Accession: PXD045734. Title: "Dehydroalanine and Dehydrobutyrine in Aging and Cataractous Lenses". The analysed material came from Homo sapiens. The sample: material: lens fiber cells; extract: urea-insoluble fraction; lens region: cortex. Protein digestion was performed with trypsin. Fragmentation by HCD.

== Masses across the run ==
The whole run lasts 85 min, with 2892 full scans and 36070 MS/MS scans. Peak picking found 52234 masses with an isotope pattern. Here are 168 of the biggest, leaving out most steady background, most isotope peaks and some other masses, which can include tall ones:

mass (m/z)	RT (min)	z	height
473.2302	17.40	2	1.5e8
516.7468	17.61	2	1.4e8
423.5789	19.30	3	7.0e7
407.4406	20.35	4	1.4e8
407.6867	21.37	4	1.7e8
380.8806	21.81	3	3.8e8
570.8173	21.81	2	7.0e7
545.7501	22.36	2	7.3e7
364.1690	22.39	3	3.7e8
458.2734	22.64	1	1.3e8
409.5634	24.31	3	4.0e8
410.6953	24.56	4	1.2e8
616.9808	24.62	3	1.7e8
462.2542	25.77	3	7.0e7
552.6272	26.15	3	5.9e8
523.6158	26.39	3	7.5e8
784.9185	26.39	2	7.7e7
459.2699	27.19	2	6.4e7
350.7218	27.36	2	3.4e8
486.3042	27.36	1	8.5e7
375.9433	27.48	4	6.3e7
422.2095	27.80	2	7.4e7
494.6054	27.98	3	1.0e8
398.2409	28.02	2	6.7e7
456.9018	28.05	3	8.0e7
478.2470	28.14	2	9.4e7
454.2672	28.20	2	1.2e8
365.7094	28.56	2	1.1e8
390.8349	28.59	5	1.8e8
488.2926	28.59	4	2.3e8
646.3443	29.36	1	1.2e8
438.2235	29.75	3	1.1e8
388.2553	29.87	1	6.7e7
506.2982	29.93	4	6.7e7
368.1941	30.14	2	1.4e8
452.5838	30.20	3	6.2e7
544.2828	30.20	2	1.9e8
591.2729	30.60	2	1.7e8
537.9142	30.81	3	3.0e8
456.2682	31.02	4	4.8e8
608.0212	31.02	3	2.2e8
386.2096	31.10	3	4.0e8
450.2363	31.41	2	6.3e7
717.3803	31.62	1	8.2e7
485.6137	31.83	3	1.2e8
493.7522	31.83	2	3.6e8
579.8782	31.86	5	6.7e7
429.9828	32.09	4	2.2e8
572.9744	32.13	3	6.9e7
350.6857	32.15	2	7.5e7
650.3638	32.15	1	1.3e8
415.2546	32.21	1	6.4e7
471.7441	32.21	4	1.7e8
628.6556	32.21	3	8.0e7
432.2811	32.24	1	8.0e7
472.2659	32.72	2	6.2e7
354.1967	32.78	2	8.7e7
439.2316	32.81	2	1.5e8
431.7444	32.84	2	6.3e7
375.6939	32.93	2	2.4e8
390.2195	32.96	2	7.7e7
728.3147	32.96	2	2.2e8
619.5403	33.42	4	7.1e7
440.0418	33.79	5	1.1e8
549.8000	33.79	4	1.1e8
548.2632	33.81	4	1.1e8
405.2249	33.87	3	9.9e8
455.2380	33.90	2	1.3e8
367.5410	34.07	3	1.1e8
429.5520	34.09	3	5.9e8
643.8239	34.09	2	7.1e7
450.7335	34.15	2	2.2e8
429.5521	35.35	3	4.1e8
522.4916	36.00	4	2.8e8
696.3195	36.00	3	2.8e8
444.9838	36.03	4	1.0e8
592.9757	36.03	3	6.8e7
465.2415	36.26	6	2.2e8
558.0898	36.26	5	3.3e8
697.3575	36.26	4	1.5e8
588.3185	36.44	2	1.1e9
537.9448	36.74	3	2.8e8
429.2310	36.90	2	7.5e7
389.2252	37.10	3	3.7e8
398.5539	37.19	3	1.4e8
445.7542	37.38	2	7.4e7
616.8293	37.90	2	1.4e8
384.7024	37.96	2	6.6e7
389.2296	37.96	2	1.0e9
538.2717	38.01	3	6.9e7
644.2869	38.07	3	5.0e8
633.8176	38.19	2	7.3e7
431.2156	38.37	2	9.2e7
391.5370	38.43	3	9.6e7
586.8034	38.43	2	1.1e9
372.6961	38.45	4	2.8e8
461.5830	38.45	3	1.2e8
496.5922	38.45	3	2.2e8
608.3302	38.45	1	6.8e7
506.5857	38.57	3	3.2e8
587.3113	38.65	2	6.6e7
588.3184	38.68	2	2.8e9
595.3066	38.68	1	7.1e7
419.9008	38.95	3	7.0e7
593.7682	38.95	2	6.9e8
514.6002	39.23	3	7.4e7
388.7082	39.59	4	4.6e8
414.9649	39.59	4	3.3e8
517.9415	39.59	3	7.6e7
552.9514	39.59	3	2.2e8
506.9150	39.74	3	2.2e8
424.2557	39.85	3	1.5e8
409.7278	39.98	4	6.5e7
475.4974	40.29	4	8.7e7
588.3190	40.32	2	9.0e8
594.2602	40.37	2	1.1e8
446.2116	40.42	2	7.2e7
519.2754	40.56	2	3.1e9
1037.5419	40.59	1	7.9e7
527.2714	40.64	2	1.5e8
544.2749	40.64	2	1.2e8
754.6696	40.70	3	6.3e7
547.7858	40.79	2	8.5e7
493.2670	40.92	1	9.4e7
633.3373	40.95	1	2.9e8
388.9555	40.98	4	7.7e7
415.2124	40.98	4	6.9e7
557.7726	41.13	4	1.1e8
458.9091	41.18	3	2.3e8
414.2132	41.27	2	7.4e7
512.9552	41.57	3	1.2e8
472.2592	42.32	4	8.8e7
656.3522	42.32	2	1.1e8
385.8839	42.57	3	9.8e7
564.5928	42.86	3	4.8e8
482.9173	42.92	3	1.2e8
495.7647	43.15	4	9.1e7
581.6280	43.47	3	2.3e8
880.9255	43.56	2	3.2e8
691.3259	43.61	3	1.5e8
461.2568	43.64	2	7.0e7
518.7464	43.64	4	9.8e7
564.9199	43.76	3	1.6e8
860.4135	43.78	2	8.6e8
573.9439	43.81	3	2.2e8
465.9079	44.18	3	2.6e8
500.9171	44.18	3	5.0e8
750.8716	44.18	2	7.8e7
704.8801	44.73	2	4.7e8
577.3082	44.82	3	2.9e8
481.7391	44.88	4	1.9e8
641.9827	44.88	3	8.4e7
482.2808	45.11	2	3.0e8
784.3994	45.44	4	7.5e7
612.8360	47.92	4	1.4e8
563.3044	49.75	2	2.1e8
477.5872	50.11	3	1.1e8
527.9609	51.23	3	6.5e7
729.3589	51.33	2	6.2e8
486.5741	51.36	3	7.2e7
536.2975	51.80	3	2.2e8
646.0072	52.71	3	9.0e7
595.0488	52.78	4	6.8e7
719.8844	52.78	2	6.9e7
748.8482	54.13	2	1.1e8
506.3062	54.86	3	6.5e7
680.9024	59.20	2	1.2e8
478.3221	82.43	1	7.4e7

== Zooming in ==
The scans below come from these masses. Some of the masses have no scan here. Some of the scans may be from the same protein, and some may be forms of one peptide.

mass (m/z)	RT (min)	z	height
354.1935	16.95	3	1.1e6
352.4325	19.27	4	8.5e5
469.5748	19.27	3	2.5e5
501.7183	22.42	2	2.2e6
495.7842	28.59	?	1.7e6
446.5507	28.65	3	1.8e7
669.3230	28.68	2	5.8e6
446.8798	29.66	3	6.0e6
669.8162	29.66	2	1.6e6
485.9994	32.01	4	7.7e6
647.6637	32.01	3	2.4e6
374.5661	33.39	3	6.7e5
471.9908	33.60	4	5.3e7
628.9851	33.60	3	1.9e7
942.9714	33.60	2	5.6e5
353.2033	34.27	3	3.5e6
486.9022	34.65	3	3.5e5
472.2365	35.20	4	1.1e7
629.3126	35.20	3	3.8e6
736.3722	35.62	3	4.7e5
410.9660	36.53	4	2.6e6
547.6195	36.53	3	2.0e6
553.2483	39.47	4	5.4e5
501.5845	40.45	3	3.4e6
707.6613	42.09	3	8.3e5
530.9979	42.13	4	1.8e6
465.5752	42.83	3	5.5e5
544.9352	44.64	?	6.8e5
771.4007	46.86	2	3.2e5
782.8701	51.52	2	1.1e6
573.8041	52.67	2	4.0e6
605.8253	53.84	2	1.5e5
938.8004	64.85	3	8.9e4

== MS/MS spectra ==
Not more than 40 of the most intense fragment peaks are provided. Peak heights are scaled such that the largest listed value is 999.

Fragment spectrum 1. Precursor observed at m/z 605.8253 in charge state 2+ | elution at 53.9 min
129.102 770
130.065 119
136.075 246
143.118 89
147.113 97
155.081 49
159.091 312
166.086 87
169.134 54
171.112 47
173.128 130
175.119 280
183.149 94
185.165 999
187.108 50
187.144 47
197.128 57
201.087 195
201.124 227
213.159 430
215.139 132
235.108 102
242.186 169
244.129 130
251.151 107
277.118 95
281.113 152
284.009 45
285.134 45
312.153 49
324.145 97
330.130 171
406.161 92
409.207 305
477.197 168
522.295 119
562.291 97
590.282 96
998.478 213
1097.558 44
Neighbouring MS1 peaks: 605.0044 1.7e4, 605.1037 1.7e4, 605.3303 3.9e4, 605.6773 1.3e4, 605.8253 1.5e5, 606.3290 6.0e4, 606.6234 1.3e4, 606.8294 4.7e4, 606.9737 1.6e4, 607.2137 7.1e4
Sequence: IVAEEFLKN[Deamidated]F
Conf.: firm
Protein: Actin-related protein 2/3 complex subunit 4 (ARPC4, P59998)
Peak labels: 166.086 [y1]; 185.165 [a2]; 213.159 [b2]; 281.113 [y2]; 330.130 [internal-AEE]; 406.161 [internal-EEF]; 409.207 [y3]; 477.197 [internal-AEEF]; 522.295 [y4]; 998.478 [y8]; 1097.558 [y9]

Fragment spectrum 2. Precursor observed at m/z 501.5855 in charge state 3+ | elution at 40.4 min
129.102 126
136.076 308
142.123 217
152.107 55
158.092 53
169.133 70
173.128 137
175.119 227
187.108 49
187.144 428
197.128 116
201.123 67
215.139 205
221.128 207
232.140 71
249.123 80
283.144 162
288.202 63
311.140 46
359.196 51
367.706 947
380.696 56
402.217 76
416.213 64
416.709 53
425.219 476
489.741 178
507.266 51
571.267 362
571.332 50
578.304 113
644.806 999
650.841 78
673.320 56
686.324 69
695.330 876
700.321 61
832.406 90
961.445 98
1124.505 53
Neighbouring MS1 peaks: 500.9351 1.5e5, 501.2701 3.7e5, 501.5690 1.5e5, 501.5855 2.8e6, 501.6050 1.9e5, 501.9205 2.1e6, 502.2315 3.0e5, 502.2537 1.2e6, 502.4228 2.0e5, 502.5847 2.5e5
Sequence: ITFYEDRAFQGR
Conf.: firm
Protein: Gamma-crystallin C (CRYGC, P07315) (or a close relative)
Peak labels: 136.076 [imm(Y)]; 158.092 [y1-NH3]; 175.119 [y1]; 187.144 [a2]; 197.128 [b2-H2O]; 215.139 [b2]; 221.128 [internal-TF-CO]; 232.140 [y2]; 249.123 [internal-TF]; 283.144 [internal-FY-CO]; 311.140 [internal-FY]; 359.196 [y6-NH3++]; 367.706 [y6++]; 416.213 [y7-H2O++]; 416.709 [y7-NH3++]; 425.219 [y7++]; 489.741 [y8++]; 507.266 [y4]; 571.267 [y9++]; 578.304 [y5]; 644.806 [y10++]; 686.324 [y11-H2O++]; 695.330 [y11++]; 832.406 [y7-NH3]; 961.445 [y8-NH3]; 1124.505 [y9-NH3]

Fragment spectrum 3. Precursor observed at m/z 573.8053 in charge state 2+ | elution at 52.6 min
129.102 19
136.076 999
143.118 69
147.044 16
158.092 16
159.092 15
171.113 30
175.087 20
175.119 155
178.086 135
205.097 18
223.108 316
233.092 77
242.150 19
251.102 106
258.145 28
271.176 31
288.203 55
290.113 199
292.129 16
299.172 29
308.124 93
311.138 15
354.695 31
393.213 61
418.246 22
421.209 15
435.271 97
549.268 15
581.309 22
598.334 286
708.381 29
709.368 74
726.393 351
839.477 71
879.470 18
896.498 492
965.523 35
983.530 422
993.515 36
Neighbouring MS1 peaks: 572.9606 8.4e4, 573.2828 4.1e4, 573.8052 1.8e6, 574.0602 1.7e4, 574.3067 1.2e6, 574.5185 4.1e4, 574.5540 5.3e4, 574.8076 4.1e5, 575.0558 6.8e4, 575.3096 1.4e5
Sequence: YSGLQYFLR
Conf.: firm
Protein: Gamma-crystallin D (CRYGD, P07320)
Peak labels: 136.076 [imm(Y)]; 143.118 [internal-GL-CO]; 158.092 [y1-NH3]; 171.113 [internal-GL]; 175.119 [y1]; 223.108 [a2]; 233.092 [b2-H2O]; 242.150 [internal-LQ]; 251.102 [b2]; 258.145 [internal-SGL]; 271.176 [y2-NH3]; 288.203 [y2]; 290.113 [b3-H2O]; 292.129 [internal-QY]; 299.172 [internal-GLQ]; 308.124 [b3]; 311.138 [internal-YF]; 393.213 [a4]; 418.246 [y3-NH3]; 421.209 [b4]; 435.271 [y3]; 549.268 [b5]; 581.309 [y4-NH3]; 598.334 [y4]; 709.368 [y5-NH3]; 726.393 [y5]; 839.477 [y6]; 879.470 [y7-NH3]; 896.498 [y7]; 965.523 [y8-H2O]; 983.530 [y8]

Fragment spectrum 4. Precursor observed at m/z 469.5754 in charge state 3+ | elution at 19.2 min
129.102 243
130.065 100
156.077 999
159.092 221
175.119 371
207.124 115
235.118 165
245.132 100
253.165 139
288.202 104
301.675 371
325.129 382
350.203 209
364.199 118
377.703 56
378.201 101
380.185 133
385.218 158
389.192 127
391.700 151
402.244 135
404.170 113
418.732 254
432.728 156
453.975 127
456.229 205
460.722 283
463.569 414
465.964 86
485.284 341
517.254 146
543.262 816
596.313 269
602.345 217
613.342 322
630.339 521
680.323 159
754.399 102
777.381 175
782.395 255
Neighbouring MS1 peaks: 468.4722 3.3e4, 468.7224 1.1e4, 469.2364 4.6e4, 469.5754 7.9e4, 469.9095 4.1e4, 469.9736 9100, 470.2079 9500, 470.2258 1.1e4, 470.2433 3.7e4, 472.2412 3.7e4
Sequence: SC[Carbamidomethyl]RLIPHSGSHR
Conf.: firm
Protein: Gamma-crystallin D (CRYGD, P07320)
Peak labels: 175.119 [y1]; 364.199 [b6++]; 380.185 [y7-H2O++]; 389.192 [y7++]; 404.170 [b3]; 432.728 [b7++]; 456.229 [y4]; 463.569 [p-H2O+++]; 517.254 [b4]; 543.262 [y5]; 602.345 [a5]; 630.339 [b5]; 680.323 [y6]

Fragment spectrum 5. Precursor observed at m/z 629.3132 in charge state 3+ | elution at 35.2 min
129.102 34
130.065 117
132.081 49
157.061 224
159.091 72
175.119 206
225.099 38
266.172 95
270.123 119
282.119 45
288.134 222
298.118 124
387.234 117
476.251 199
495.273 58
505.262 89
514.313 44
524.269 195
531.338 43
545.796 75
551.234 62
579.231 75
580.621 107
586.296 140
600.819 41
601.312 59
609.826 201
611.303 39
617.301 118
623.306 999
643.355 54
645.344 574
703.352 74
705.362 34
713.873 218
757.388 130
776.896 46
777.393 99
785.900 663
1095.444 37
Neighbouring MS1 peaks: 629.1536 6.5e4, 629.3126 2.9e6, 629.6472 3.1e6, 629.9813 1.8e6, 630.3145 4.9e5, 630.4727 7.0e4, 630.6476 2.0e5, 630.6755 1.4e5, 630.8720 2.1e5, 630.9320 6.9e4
Sequence: EWGSHAQTSQ[Deamidated]IQ[Deamidated]SIRR
Conf.: firm
Protein: Beta-crystallin A3 (CRYBA1, P05813)
Peak labels: 159.091 [imm(W)]; 175.119 [y1]; 225.099 [internal-SH]; 266.172 [y4++]; 282.119 [internal-GSH]; 288.134 [a2]; 298.118 [b2-H2O]; 387.234 [y6++]; 495.273 [y8++]; 505.262 [y13+++]; 514.313 [y4-NH3]; 524.269 [y14+++]; 531.338 [y4]; 545.796 [y9++]; 579.231 [b5-H2O]; 586.296 [y15+++]; 600.819 [y10-H2O++]; 601.312 [y10-NH3++]; 609.826 [y10++]; 623.306 [p-H2O+++]; 643.355 [y5-NH3]; 645.344 [y11++]; 705.362 [y12-NH3++]; 713.873 [y12++]; 757.388 [y13++]; 776.896 [y14-H2O++]; 777.393 [y14-NH3++]; 785.900 [y14++]; 1095.444 [b10-H2O]

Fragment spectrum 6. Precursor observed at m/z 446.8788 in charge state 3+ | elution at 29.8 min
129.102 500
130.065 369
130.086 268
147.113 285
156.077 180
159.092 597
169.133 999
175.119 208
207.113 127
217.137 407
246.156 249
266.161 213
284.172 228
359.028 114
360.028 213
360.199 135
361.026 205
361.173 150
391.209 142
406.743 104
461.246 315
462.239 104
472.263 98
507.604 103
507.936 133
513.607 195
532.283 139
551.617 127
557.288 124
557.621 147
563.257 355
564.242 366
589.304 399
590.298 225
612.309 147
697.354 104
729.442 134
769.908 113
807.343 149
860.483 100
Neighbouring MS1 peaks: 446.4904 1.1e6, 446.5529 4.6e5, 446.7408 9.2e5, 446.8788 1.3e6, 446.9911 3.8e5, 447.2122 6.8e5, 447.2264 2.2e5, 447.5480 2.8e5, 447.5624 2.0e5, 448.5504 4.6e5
Sequence: RYQ[Deamidated]DWGATNAR
Conf.: good
Protein: Gamma-crystallin D (CRYGD, P07320)
Peak labels: 159.092 [imm(W)]; 175.119 [y1]; 246.156 [y2]; 360.199 [y3]; 461.246 [y4]; 532.283 [y5]; 564.242 [b4]; 589.304 [y6]; 807.343 [b6]

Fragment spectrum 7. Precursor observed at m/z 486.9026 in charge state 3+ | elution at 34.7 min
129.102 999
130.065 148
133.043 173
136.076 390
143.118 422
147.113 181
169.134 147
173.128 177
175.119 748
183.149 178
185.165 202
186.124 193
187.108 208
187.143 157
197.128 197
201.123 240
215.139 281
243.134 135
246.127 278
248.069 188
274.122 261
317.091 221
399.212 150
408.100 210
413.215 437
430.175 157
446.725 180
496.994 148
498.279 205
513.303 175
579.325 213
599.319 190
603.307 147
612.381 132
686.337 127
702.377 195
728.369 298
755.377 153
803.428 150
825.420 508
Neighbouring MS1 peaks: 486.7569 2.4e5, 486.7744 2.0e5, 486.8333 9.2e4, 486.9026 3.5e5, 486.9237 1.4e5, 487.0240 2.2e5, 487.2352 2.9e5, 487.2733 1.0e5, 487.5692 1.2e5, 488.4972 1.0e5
Sequence: SC[Carbamidomethyl]C[Carbamidomethyl]LIPQ[Deamidated]TVSHR
Conf.: firm
Protein: Gamma-crystallin C (CRYGC, P07315)
Peak labels: 133.043 [imm(C(cam))]; 175.119 [y1]; 248.069 [b2]; 399.212 [y3]; 408.100 [b3]; 413.215 [y7++]; 498.279 [y4]; 599.319 [y5]; 686.337 [y11++]; 728.369 [y6]; 825.420 [y7]

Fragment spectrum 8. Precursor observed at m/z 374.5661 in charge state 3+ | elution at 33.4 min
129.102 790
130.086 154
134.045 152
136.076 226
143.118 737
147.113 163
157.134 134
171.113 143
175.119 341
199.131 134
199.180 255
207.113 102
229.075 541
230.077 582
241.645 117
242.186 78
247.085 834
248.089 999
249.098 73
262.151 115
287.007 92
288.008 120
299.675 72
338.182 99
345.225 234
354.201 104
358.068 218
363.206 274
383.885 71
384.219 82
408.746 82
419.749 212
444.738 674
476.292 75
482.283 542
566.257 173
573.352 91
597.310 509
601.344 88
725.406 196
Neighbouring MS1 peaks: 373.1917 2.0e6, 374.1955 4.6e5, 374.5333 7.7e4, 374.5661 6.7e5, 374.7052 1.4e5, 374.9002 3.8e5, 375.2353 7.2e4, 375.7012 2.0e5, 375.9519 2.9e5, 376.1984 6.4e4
Sequence: GLILKDHGIR
Conf.: firm
Protein: Plectin (PLEC, Q15149)
Peak labels: 143.118 [a2]; 171.113 [b2]; 175.119 [y1]; 241.645 [y4++]; 345.225 [y3]; 354.201 [y6-H2O++]; 363.206 [y6++]; 419.749 [y7++]; 476.292 [y8++]; 482.283 [y4]; 597.310 [y5]; 725.406 [y6]

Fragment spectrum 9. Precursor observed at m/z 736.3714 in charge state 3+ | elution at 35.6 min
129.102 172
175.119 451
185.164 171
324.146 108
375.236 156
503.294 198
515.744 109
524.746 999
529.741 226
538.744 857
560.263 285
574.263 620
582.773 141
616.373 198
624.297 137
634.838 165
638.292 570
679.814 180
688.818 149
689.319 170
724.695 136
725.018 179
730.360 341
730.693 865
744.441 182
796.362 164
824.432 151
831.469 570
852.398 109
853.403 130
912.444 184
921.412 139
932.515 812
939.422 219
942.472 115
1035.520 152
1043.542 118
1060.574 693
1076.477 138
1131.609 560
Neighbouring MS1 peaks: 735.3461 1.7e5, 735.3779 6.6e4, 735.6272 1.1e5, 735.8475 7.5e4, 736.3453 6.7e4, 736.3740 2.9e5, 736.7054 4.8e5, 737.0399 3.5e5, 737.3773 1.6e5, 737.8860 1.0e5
Sequence: HWREWGSHAQTSQIQSIR
Conf.: firm
Protein: Beta-crystallin A3 (CRYBA1, P05813)
Peak labels: 175.119 [y1]; 324.146 [b2]; 375.236 [y3]; 503.294 [y4]; 529.741 [b8-H2O++]; 538.744 [b8++]; 574.263 [b9++]; 616.373 [y5]; 634.838 [y11++]; 638.292 [b10++]; 679.814 [b11-H2O++]; 688.818 [b11++]; 689.319 [b11++ isotope]; 730.360 [p-H2O+++]; 730.693 [p-NH3+++]; 744.441 [y6]; 796.362 [b13++]; 831.469 [y7]; 852.398 [b6]; 921.412 [b7-H2O]; 932.515 [y8]; 939.422 [b7]; 942.472 [y16++]; 1035.520 [y17++]; 1043.542 [y9-NH3]; 1060.574 [y9]; 1076.477 [b8]; 1131.609 [y10]

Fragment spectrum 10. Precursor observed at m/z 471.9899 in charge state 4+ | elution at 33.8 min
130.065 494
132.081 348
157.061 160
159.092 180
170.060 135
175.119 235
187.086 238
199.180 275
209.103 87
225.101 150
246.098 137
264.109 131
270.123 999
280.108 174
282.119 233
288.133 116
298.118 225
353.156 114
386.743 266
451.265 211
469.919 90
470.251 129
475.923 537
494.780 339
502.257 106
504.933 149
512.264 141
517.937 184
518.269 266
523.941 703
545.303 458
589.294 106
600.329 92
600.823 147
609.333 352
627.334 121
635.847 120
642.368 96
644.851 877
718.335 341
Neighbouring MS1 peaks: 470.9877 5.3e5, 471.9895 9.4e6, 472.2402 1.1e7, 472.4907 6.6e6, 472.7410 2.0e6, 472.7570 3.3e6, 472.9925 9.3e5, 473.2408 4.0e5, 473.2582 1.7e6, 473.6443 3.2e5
Relative to scan 5, the neutral mass is about 0.99 Da lighter. The peaks in common include that scan's y1. Shifted by that mass, divided by the ion's charge: that scan's y6++ to 386.743, y8++ to 494.780, y9++ to 545.303, y10++ to 609.333, y11++ to 644.851.
Sequence: EWGSHAQTSQ[Deamidated]IQSIRR
Conf.: good
Protein: Beta-crystallin A3 (CRYBA1, P05813)
Peak labels: 159.092 [imm(W)]; 175.119 [y1]; 209.103 [internal-HA]; 264.109 [internal-GSH-H2O]; 282.119 [internal-GSH]; 288.133 [a2]; 298.118 [b2-H2O]; 353.156 [internal-GSHA]; 386.743 [y6++]; 451.265 [y7++]; 475.923 [y12+++]; 494.780 [y8++]; 504.933 [y13+++]; 523.941 [y14+++]; 545.303 [y9++]; 600.329 [y10-H2O++]; 600.823 [y10-NH3++]; 609.333 [y10++]; 635.847 [y11-H2O++]; 642.368 [y5-NH3]; 644.851 [y11++]

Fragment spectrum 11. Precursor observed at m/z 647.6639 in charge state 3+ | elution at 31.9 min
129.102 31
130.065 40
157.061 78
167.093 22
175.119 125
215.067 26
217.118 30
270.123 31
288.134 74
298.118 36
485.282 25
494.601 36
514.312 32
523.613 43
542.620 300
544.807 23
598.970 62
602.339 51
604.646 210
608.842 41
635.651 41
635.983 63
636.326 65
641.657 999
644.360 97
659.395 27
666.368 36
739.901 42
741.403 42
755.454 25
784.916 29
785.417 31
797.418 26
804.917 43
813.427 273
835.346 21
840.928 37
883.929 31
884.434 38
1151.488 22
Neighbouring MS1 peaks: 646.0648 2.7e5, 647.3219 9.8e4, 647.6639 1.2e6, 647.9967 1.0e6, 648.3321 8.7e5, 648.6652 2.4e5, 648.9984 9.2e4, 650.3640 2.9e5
Relative to scan 5, this peptide measures about 55.05 Da heavier. Recurring here: that scan's y1. Shifted by that mass, divided by the ion's charge: that scan's y12++ to 741.403, y13++ to 784.916, y13+++ to 523.613, y14++ to 813.427, y14+++ to 542.620.
Sequence: EWGSH[Carbamidomethyl]AQTSQIQSIRR
Conf.: good
Protein: Beta-crystallin A3 (CRYBA1, P05813)
Peak labels: 175.119 [y1]; 288.134 [a2]; 298.118 [b2-H2O]; 485.282 [y8-H2O++]; 514.312 [y4-NH3]; 523.613 [y13+++]; 542.620 [y14+++]; 544.807 [y9++]; 604.646 [y15+++]; 608.842 [y10++]; 641.657 [p-H2O+++]; 644.360 [y11++]; 659.395 [y5]; 741.403 [y12++]; 755.454 [y6-NH3]; 784.916 [y13++]; 785.417 [y13++ isotope]; 804.917 [y14-NH3++]; 813.427 [y14++]; 835.346 [b7-H2O]; 883.929 [b15++]; 884.434 [b15++ isotope]; 1151.488 [b10-H2O]

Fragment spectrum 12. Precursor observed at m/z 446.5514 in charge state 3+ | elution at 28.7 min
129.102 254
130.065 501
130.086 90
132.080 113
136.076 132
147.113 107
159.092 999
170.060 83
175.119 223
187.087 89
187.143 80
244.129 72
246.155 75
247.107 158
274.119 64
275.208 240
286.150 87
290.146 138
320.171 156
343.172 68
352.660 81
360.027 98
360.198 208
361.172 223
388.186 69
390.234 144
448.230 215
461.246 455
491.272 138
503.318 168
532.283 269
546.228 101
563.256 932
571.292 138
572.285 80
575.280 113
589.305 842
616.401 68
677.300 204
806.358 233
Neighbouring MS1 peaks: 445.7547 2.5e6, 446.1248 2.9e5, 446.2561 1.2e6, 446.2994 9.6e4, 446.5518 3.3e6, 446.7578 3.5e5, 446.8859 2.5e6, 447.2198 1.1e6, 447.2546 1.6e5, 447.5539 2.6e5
Against scan 6, this peptide measures about 0.98 Da lighter. The peaks in common include that scan's y1, y2, y3, y4, y5 and y6. Moved by the same mass: scan 6's b4 to 563.256, b6 to 806.358.
Sequence: RYQDWGATNAR
Conf.: firm
Protein: Gamma-crystallin D (CRYGD, P07320)
Peak labels: 136.076 [imm(Y)]; 159.092 [imm(W)]; 175.119 [y1]; 246.155 [y2]; 286.150 [y6-H2O++]; 320.171 [b2]; 343.172 [y3-NH3]; 360.198 [y3]; 448.230 [b3]; 461.246 [y4]; 532.283 [y5]; 546.228 [b4-NH3]; 563.256 [b4]; 571.292 [y6-H2O]; 589.305 [y6]; 806.358 [b6]

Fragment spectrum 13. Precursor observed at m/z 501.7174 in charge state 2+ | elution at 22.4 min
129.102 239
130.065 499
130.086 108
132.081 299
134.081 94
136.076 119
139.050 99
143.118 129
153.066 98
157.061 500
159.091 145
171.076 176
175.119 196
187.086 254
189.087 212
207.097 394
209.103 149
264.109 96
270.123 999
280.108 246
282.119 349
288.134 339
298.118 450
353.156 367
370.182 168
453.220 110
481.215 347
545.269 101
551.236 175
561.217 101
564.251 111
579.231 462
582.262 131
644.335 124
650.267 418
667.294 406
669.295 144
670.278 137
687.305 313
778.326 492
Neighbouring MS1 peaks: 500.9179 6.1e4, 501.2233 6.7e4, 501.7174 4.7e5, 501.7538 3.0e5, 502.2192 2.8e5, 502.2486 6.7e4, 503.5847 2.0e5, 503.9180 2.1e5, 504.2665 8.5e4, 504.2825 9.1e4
Sequence: EWGSHAQTS
Conf.: fair
Protein: Beta-crystallin A3 (CRYBA1, P05813), if the peptide is right
Peak labels: 159.091 [imm(W)]; 189.087 [y2-H2O]; 207.097 [y2]; 264.109 [internal-GSH-H2O]; 282.119 [internal-GSH]; 288.134 [a2]; 298.118 [b2-H2O]; 353.156 [internal-GSHA]; 579.231 [b5-H2O]; 650.267 [b6-H2O]; 669.295 [y7-H2O]; 670.278 [y7-NH3]; 687.305 [y7]; 778.326 [b7-H2O]

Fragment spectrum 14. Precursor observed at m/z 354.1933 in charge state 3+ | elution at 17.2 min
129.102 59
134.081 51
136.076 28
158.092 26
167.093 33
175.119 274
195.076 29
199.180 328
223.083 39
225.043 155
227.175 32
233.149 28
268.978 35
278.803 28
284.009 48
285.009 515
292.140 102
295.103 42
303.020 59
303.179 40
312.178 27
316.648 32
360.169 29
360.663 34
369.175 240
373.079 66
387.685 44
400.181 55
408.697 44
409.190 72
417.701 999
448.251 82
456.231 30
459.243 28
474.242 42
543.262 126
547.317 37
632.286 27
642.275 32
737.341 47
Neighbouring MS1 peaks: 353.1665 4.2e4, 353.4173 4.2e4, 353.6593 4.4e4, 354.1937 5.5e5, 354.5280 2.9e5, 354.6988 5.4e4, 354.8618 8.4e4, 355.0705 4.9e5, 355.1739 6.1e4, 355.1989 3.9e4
Compared with scan 4, this peptide measures about 346.15 Da lighter. Recurring here: scan 4's y1, y4 and y5.
Sequence: LIPH[Carbamidomethyl]SGSHR
Conf.: fair
Protein: Gamma-crystallin D (CRYGD, P07320), if the peptide is right
Peak labels: 158.092 [y1-NH3]; 175.119 [y1]; 199.180 [a2]; 227.175 [b2]; 278.803 [y7+++]; 292.140 [internal-PH[Carbamidomethyl]]; 312.178 [y2]; 360.169 [y6-H2O++]; 360.663 [y6-NH3++]; 369.175 [y6++]; 408.697 [y7-H2O++]; 409.190 [y7-NH3++]; 417.701 [y7++]; 456.231 [y4]; 474.242 [y8++]; 543.262 [y5]; 737.341 [y6]

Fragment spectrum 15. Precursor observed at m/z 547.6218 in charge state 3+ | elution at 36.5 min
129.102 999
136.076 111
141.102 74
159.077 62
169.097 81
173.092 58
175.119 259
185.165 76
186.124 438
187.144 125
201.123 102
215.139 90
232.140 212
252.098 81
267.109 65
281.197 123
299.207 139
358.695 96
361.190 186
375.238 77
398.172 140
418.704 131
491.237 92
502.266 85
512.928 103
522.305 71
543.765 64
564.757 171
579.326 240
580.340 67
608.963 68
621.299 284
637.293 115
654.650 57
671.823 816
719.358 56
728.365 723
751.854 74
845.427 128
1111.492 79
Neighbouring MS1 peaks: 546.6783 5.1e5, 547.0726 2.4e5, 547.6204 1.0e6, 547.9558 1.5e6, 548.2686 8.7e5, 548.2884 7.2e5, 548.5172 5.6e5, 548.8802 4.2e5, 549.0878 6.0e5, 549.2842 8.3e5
Sequence: GKITLYEDRGFQ[Deamidated]GR
Conf.: good
Protein: Gamma-crystallin D (CRYGD, P07320)
Peak labels: 136.076 [imm(Y)]; 141.102 [b3-H2O++]; 169.097 [b2-NH3]; 175.119 [y1]; 186.124 [b2]; 187.144 [internal-IT-CO]; 215.139 [internal-IT]; 232.140 [y2]; 281.197 [b3-H2O]; 299.207 [b3]; 418.704 [y7++]; 564.757 [y9++]; 621.299 [y10++]; 671.823 [y11++]; 719.358 [y12-H2O++]; 728.365 [y12++]

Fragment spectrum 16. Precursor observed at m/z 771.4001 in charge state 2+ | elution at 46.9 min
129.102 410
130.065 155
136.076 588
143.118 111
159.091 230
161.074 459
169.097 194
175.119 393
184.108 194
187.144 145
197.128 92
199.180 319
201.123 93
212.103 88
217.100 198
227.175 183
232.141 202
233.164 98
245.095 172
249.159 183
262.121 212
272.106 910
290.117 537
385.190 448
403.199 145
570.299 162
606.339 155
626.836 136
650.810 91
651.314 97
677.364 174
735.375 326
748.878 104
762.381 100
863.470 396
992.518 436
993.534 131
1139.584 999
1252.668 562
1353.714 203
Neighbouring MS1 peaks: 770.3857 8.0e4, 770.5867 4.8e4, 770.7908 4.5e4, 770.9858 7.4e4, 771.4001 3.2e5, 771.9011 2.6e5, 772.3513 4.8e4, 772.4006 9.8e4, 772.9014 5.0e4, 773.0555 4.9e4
Sequence: [Carbamidomethyl]-MTIFEKENFIGR
Conf.: fair
Not ruled out: M[Carbamidomethyl]TIFEKENFIGR (speculative)
These differ only in where the modification sits.
Protein: Beta-crystallin A3 (CRYBA1, P05813)
Peak labels (top candidate): 161.074 [a1]; 175.119 [y1]; 232.141 [y2]; 262.121 [a2]; 272.106 [b2-H2O]; 290.117 [b2]; 385.190 [b3-H2O]; 403.199 [b3]; 570.299 [y9++]; 606.339 [y5]; 626.836 [y10++]; 677.364 [y11++]; 735.375 [y6]; 762.381 [p-H2O++]; 863.470 [y7]; 992.518 [y8]; 1139.584 [y9]; 1252.668 [y10]; 1353.714 [y11]

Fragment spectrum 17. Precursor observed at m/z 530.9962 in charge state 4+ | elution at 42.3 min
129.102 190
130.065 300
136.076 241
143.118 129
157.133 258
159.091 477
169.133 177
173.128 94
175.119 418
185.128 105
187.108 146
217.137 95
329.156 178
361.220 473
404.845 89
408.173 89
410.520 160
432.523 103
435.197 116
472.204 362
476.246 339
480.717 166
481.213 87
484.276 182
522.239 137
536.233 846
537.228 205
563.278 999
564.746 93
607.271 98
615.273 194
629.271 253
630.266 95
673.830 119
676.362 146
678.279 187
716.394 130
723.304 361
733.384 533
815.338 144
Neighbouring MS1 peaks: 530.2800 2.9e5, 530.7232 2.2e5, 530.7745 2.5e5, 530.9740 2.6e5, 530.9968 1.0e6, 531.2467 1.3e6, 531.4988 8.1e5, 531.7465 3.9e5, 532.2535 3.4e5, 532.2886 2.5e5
Sequence: RGDYADHQQWMGLSDSVR
Conf.: firm
Protein: Gamma-crystallin D (CRYGD, P07320)
Peak labels: 136.076 [imm(Y)]; 159.091 [imm(W)]; 175.119 [y1]; 187.108 [internal-SV]; 329.156 [b3]; 361.220 [y3]; 408.173 [b7++]; 472.204 [b8++]; 476.246 [y4]; 536.233 [b9++]; 563.278 [y5]; 629.271 [b10++]; 676.362 [y6]; 678.279 [b6]; 723.304 [b12++]; 733.384 [y7]; 815.338 [b7]

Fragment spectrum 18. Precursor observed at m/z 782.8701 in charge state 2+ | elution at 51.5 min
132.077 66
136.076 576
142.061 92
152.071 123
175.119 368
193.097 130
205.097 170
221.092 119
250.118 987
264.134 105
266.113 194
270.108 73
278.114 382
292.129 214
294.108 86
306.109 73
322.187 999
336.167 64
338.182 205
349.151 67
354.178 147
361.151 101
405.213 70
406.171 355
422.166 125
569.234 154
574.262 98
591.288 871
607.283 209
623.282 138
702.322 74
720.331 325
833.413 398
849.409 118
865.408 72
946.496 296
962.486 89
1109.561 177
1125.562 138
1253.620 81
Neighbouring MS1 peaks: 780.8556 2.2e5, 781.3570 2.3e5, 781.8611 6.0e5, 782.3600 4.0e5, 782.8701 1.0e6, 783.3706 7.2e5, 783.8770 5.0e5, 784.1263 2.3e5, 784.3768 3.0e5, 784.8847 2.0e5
Sequence: [Carbamidomethyl]-GYAGYFDLWPYR
Conf.: fair
Protein: RNA-binding motif protein, X-linked-like-3 (RBMXL3, Q8N7X1), if the peptide is right
Peak labels: 136.076 [imm(Y)]; 175.119 [y1]; 250.118 [a2]; 278.114 [b2]; 292.129 [internal-YAG]; 338.182 [y2]; 349.151 [b3]; 406.171 [b4]; 569.234 [b5]

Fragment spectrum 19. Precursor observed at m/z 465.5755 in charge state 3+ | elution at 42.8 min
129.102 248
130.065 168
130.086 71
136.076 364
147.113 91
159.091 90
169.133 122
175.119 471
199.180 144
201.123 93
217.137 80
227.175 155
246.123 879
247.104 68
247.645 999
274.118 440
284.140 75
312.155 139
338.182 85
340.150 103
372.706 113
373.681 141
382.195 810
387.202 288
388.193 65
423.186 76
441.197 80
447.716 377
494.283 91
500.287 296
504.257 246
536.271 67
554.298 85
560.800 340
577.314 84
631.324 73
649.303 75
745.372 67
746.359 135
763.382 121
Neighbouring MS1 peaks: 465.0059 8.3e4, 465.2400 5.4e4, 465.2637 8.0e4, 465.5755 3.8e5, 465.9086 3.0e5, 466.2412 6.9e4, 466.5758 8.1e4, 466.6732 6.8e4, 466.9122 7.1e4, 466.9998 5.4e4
Sequence: [Gln->pyro-Glu]-QYLLMPGDYRR
Conf.: good
Protein: Gamma-crystallin D (CRYGD, P07320)
Peak labels: 136.076 [imm(Y)]; 175.119 [y1]; 199.180 [internal-LL-CO]; 227.175 [internal-LL]; 247.104 [a2]; 247.645 [y3++]; 373.681 [y6-NH3++]; 382.195 [y6++]; 447.716 [y7++]; 494.283 [y3]; 504.257 [y8++]; 560.800 [y9++]; 649.303 [y5-NH3]; 745.372 [y6-H2O]; 746.359 [y6-NH3]; 763.382 [y6]

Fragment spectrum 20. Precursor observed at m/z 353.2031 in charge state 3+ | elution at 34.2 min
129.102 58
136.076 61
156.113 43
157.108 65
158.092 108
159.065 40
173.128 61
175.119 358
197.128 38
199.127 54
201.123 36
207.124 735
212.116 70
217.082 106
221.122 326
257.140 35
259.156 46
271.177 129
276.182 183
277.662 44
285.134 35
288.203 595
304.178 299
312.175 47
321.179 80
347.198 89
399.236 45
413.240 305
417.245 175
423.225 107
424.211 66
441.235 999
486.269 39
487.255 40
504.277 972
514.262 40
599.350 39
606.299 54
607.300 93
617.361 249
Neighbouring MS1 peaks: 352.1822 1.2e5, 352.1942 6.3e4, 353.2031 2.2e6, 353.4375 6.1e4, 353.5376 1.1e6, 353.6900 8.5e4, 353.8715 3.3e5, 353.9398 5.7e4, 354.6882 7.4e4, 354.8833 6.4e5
Sequence: RFHLSEIR
Conf.: firm
Protein: Gamma-crystallin C (CRYGC, P07315)
Peak labels: 157.108 [y1-H2O]; 158.092 [y1-NH3]; 173.128 [internal-LS-CO]; 175.119 [y1]; 201.123 [internal-LS]; 212.116 [b3-H2O++]; 217.082 [internal-SE]; 221.122 [b3++]; 257.140 [internal-FH-CO]; 271.177 [y2-NH3]; 276.182 [a2]; 277.662 [b4++]; 285.134 [internal-FH]; 288.203 [y2]; 304.178 [b2]; 312.175 [b5-H2O++]; 321.179 [b5++]; 347.198 [p-H2O+++]; 399.236 [y3-H2O]; 413.240 [a3]; 417.245 [y3]; 423.225 [b3-H2O]; 424.211 [b3-NH3]; 441.235 [b3]; 486.269 [y4-H2O]; 487.255 [y4-NH3]; 504.277 [y4]; 599.350 [y5-H2O]; 617.361 [y5]

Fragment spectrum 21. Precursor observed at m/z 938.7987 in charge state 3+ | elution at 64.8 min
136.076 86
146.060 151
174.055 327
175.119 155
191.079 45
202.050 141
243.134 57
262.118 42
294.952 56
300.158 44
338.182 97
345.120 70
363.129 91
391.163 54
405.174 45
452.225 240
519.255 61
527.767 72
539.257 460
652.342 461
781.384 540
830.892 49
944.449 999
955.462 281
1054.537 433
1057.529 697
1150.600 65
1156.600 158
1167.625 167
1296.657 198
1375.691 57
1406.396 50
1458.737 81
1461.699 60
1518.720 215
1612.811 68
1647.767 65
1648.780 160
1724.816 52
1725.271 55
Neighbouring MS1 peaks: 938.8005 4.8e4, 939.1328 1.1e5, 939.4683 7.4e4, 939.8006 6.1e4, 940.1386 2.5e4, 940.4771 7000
Sequence: FNEIHSLNVLEGSW[Dioxidation]VLYELSNYR
Conf.: good
Protein: Gamma-crystallin D (CRYGD, P07320)
Peak labels: 136.076 [imm(Y)]; 175.119 [y1]; 243.134 [internal-EI]; 262.118 [b2]; 338.182 [y2]; 345.120 [internal-GSW[Dioxidation]-H2O]; 363.129 [internal-GSW[Dioxidation]]; 391.163 [b3]; 405.174 [internal-SW[Dioxidation]V]; 452.225 [y3]; 519.255 [b9-NH3++]; 527.767 [b9++]; 539.257 [y4]; 652.342 [y5]; 781.384 [y6]; 944.449 [y7]; 955.462 [b8]; 1054.537 [b9]; 1057.529 [y8]; 1156.600 [y9]; 1296.657 [b11]; 1461.699 [y11]; 1518.720 [y12]; 1647.767 [y13]

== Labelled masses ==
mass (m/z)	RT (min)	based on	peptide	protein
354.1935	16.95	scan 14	LIPH[Carbamidomethyl]SGSHR (uncertain)	CRYGD, if the peptide is right
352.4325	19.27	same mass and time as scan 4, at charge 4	SC[Carbamidomethyl]RLIPHSGSHR	CRYGD
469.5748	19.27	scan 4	SC[Carbamidomethyl]RLIPHSGSHR	CRYGD
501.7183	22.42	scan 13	EWGSHAQTS (uncertain)	CRYBA1, if the peptide is right
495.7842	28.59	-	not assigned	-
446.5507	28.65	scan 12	RYQDWGATNAR	CRYGD
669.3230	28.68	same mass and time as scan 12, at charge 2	RYQDWGATNAR	CRYGD
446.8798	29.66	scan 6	RYQ[Deamidated]DWGATNAR	CRYGD
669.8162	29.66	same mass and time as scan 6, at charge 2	RYQ[Deamidated]DWGATNAR	CRYGD
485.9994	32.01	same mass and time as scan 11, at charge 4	EWGSH[Carbamidomethyl]AQTSQIQSIRR	CRYBA1
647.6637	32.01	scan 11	EWGSH[Carbamidomethyl]AQTSQIQSIRR	CRYBA1
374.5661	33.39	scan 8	GLILKDHGIR	PLEC
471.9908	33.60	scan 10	EWGSHAQTSQ[Deamidated]IQSIRR	CRYBA1
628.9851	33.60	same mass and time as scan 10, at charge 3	EWGSHAQTSQ[Deamidated]IQSIRR	CRYBA1
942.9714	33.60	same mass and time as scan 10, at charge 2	EWGSHAQTSQ[Deamidated]IQSIRR	CRYBA1
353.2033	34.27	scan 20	RFHLSEIR	CRYGC
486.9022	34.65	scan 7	SC[Carbamidomethyl]C[Carbamidomethyl]LIPQ[Deamidated]TVSHR	CRYGC
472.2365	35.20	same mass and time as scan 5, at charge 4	EWGSHAQTSQ[Deamidated]IQ[Deamidated]SIRR	CRYBA1
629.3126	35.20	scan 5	EWGSHAQTSQ[Deamidated]IQ[Deamidated]SIRR	CRYBA1
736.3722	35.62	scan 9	HWREWGSHAQTSQIQSIR	CRYBA1
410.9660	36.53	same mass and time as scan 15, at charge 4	GKITLYEDRGFQ[Deamidated]GR	CRYGD
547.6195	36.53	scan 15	GKITLYEDRGFQ[Deamidated]GR	CRYGD
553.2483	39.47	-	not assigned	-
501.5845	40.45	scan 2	ITFYEDRAFQGR	CRYGC (or a close relative)
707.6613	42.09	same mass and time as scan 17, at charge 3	RGDYADHQQWMGLSDSVR	CRYGD
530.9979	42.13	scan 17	RGDYADHQQWMGLSDSVR	CRYGD
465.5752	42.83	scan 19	[Gln->pyro-Glu]-QYLLMPGDYRR	CRYGD
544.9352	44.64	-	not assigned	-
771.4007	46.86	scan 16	[Carbamidomethyl]-MTIFEKENFIGR (site uncertain)	CRYBA1
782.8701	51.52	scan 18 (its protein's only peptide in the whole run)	[Carbamidomethyl]-GYAGYFDLWPYR (uncertain)	RBMXL3, if the peptide is right (rests on one peptide)
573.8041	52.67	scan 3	YSGLQYFLR	CRYGD
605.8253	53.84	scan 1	IVAEEFLKN[Deamidated]F	ARPC4
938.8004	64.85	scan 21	FNEIHSLNVLEGSW[Dioxidation]VLYELSNYR	CRYGD

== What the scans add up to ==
- Scans 2, 7 and 20: 3 peptides of Gamma-crystallin C (CRYGC, P07315). These scans cover residues 4-15, 78-89 and 115-122 of its 174 residues. 1 of the peptides could also come from a close relative.
- Scans 3, 4, 6, 12, 15, 17, 19 and 21: 7 peptides of Gamma-crystallin D (CRYGD, P07320). These scans cover residues 2-15, 51-89, 118-140 and 143-163 of its 174 residues. Scan 14 may belong here too.
- Scans 5, 9, 10, 11 and 16: 3 peptides of Beta-crystallin A3 (CRYBA1, P05813). These scans cover residues 126-137 and 194-212 of its 215 residues. Scan 13 may belong here too.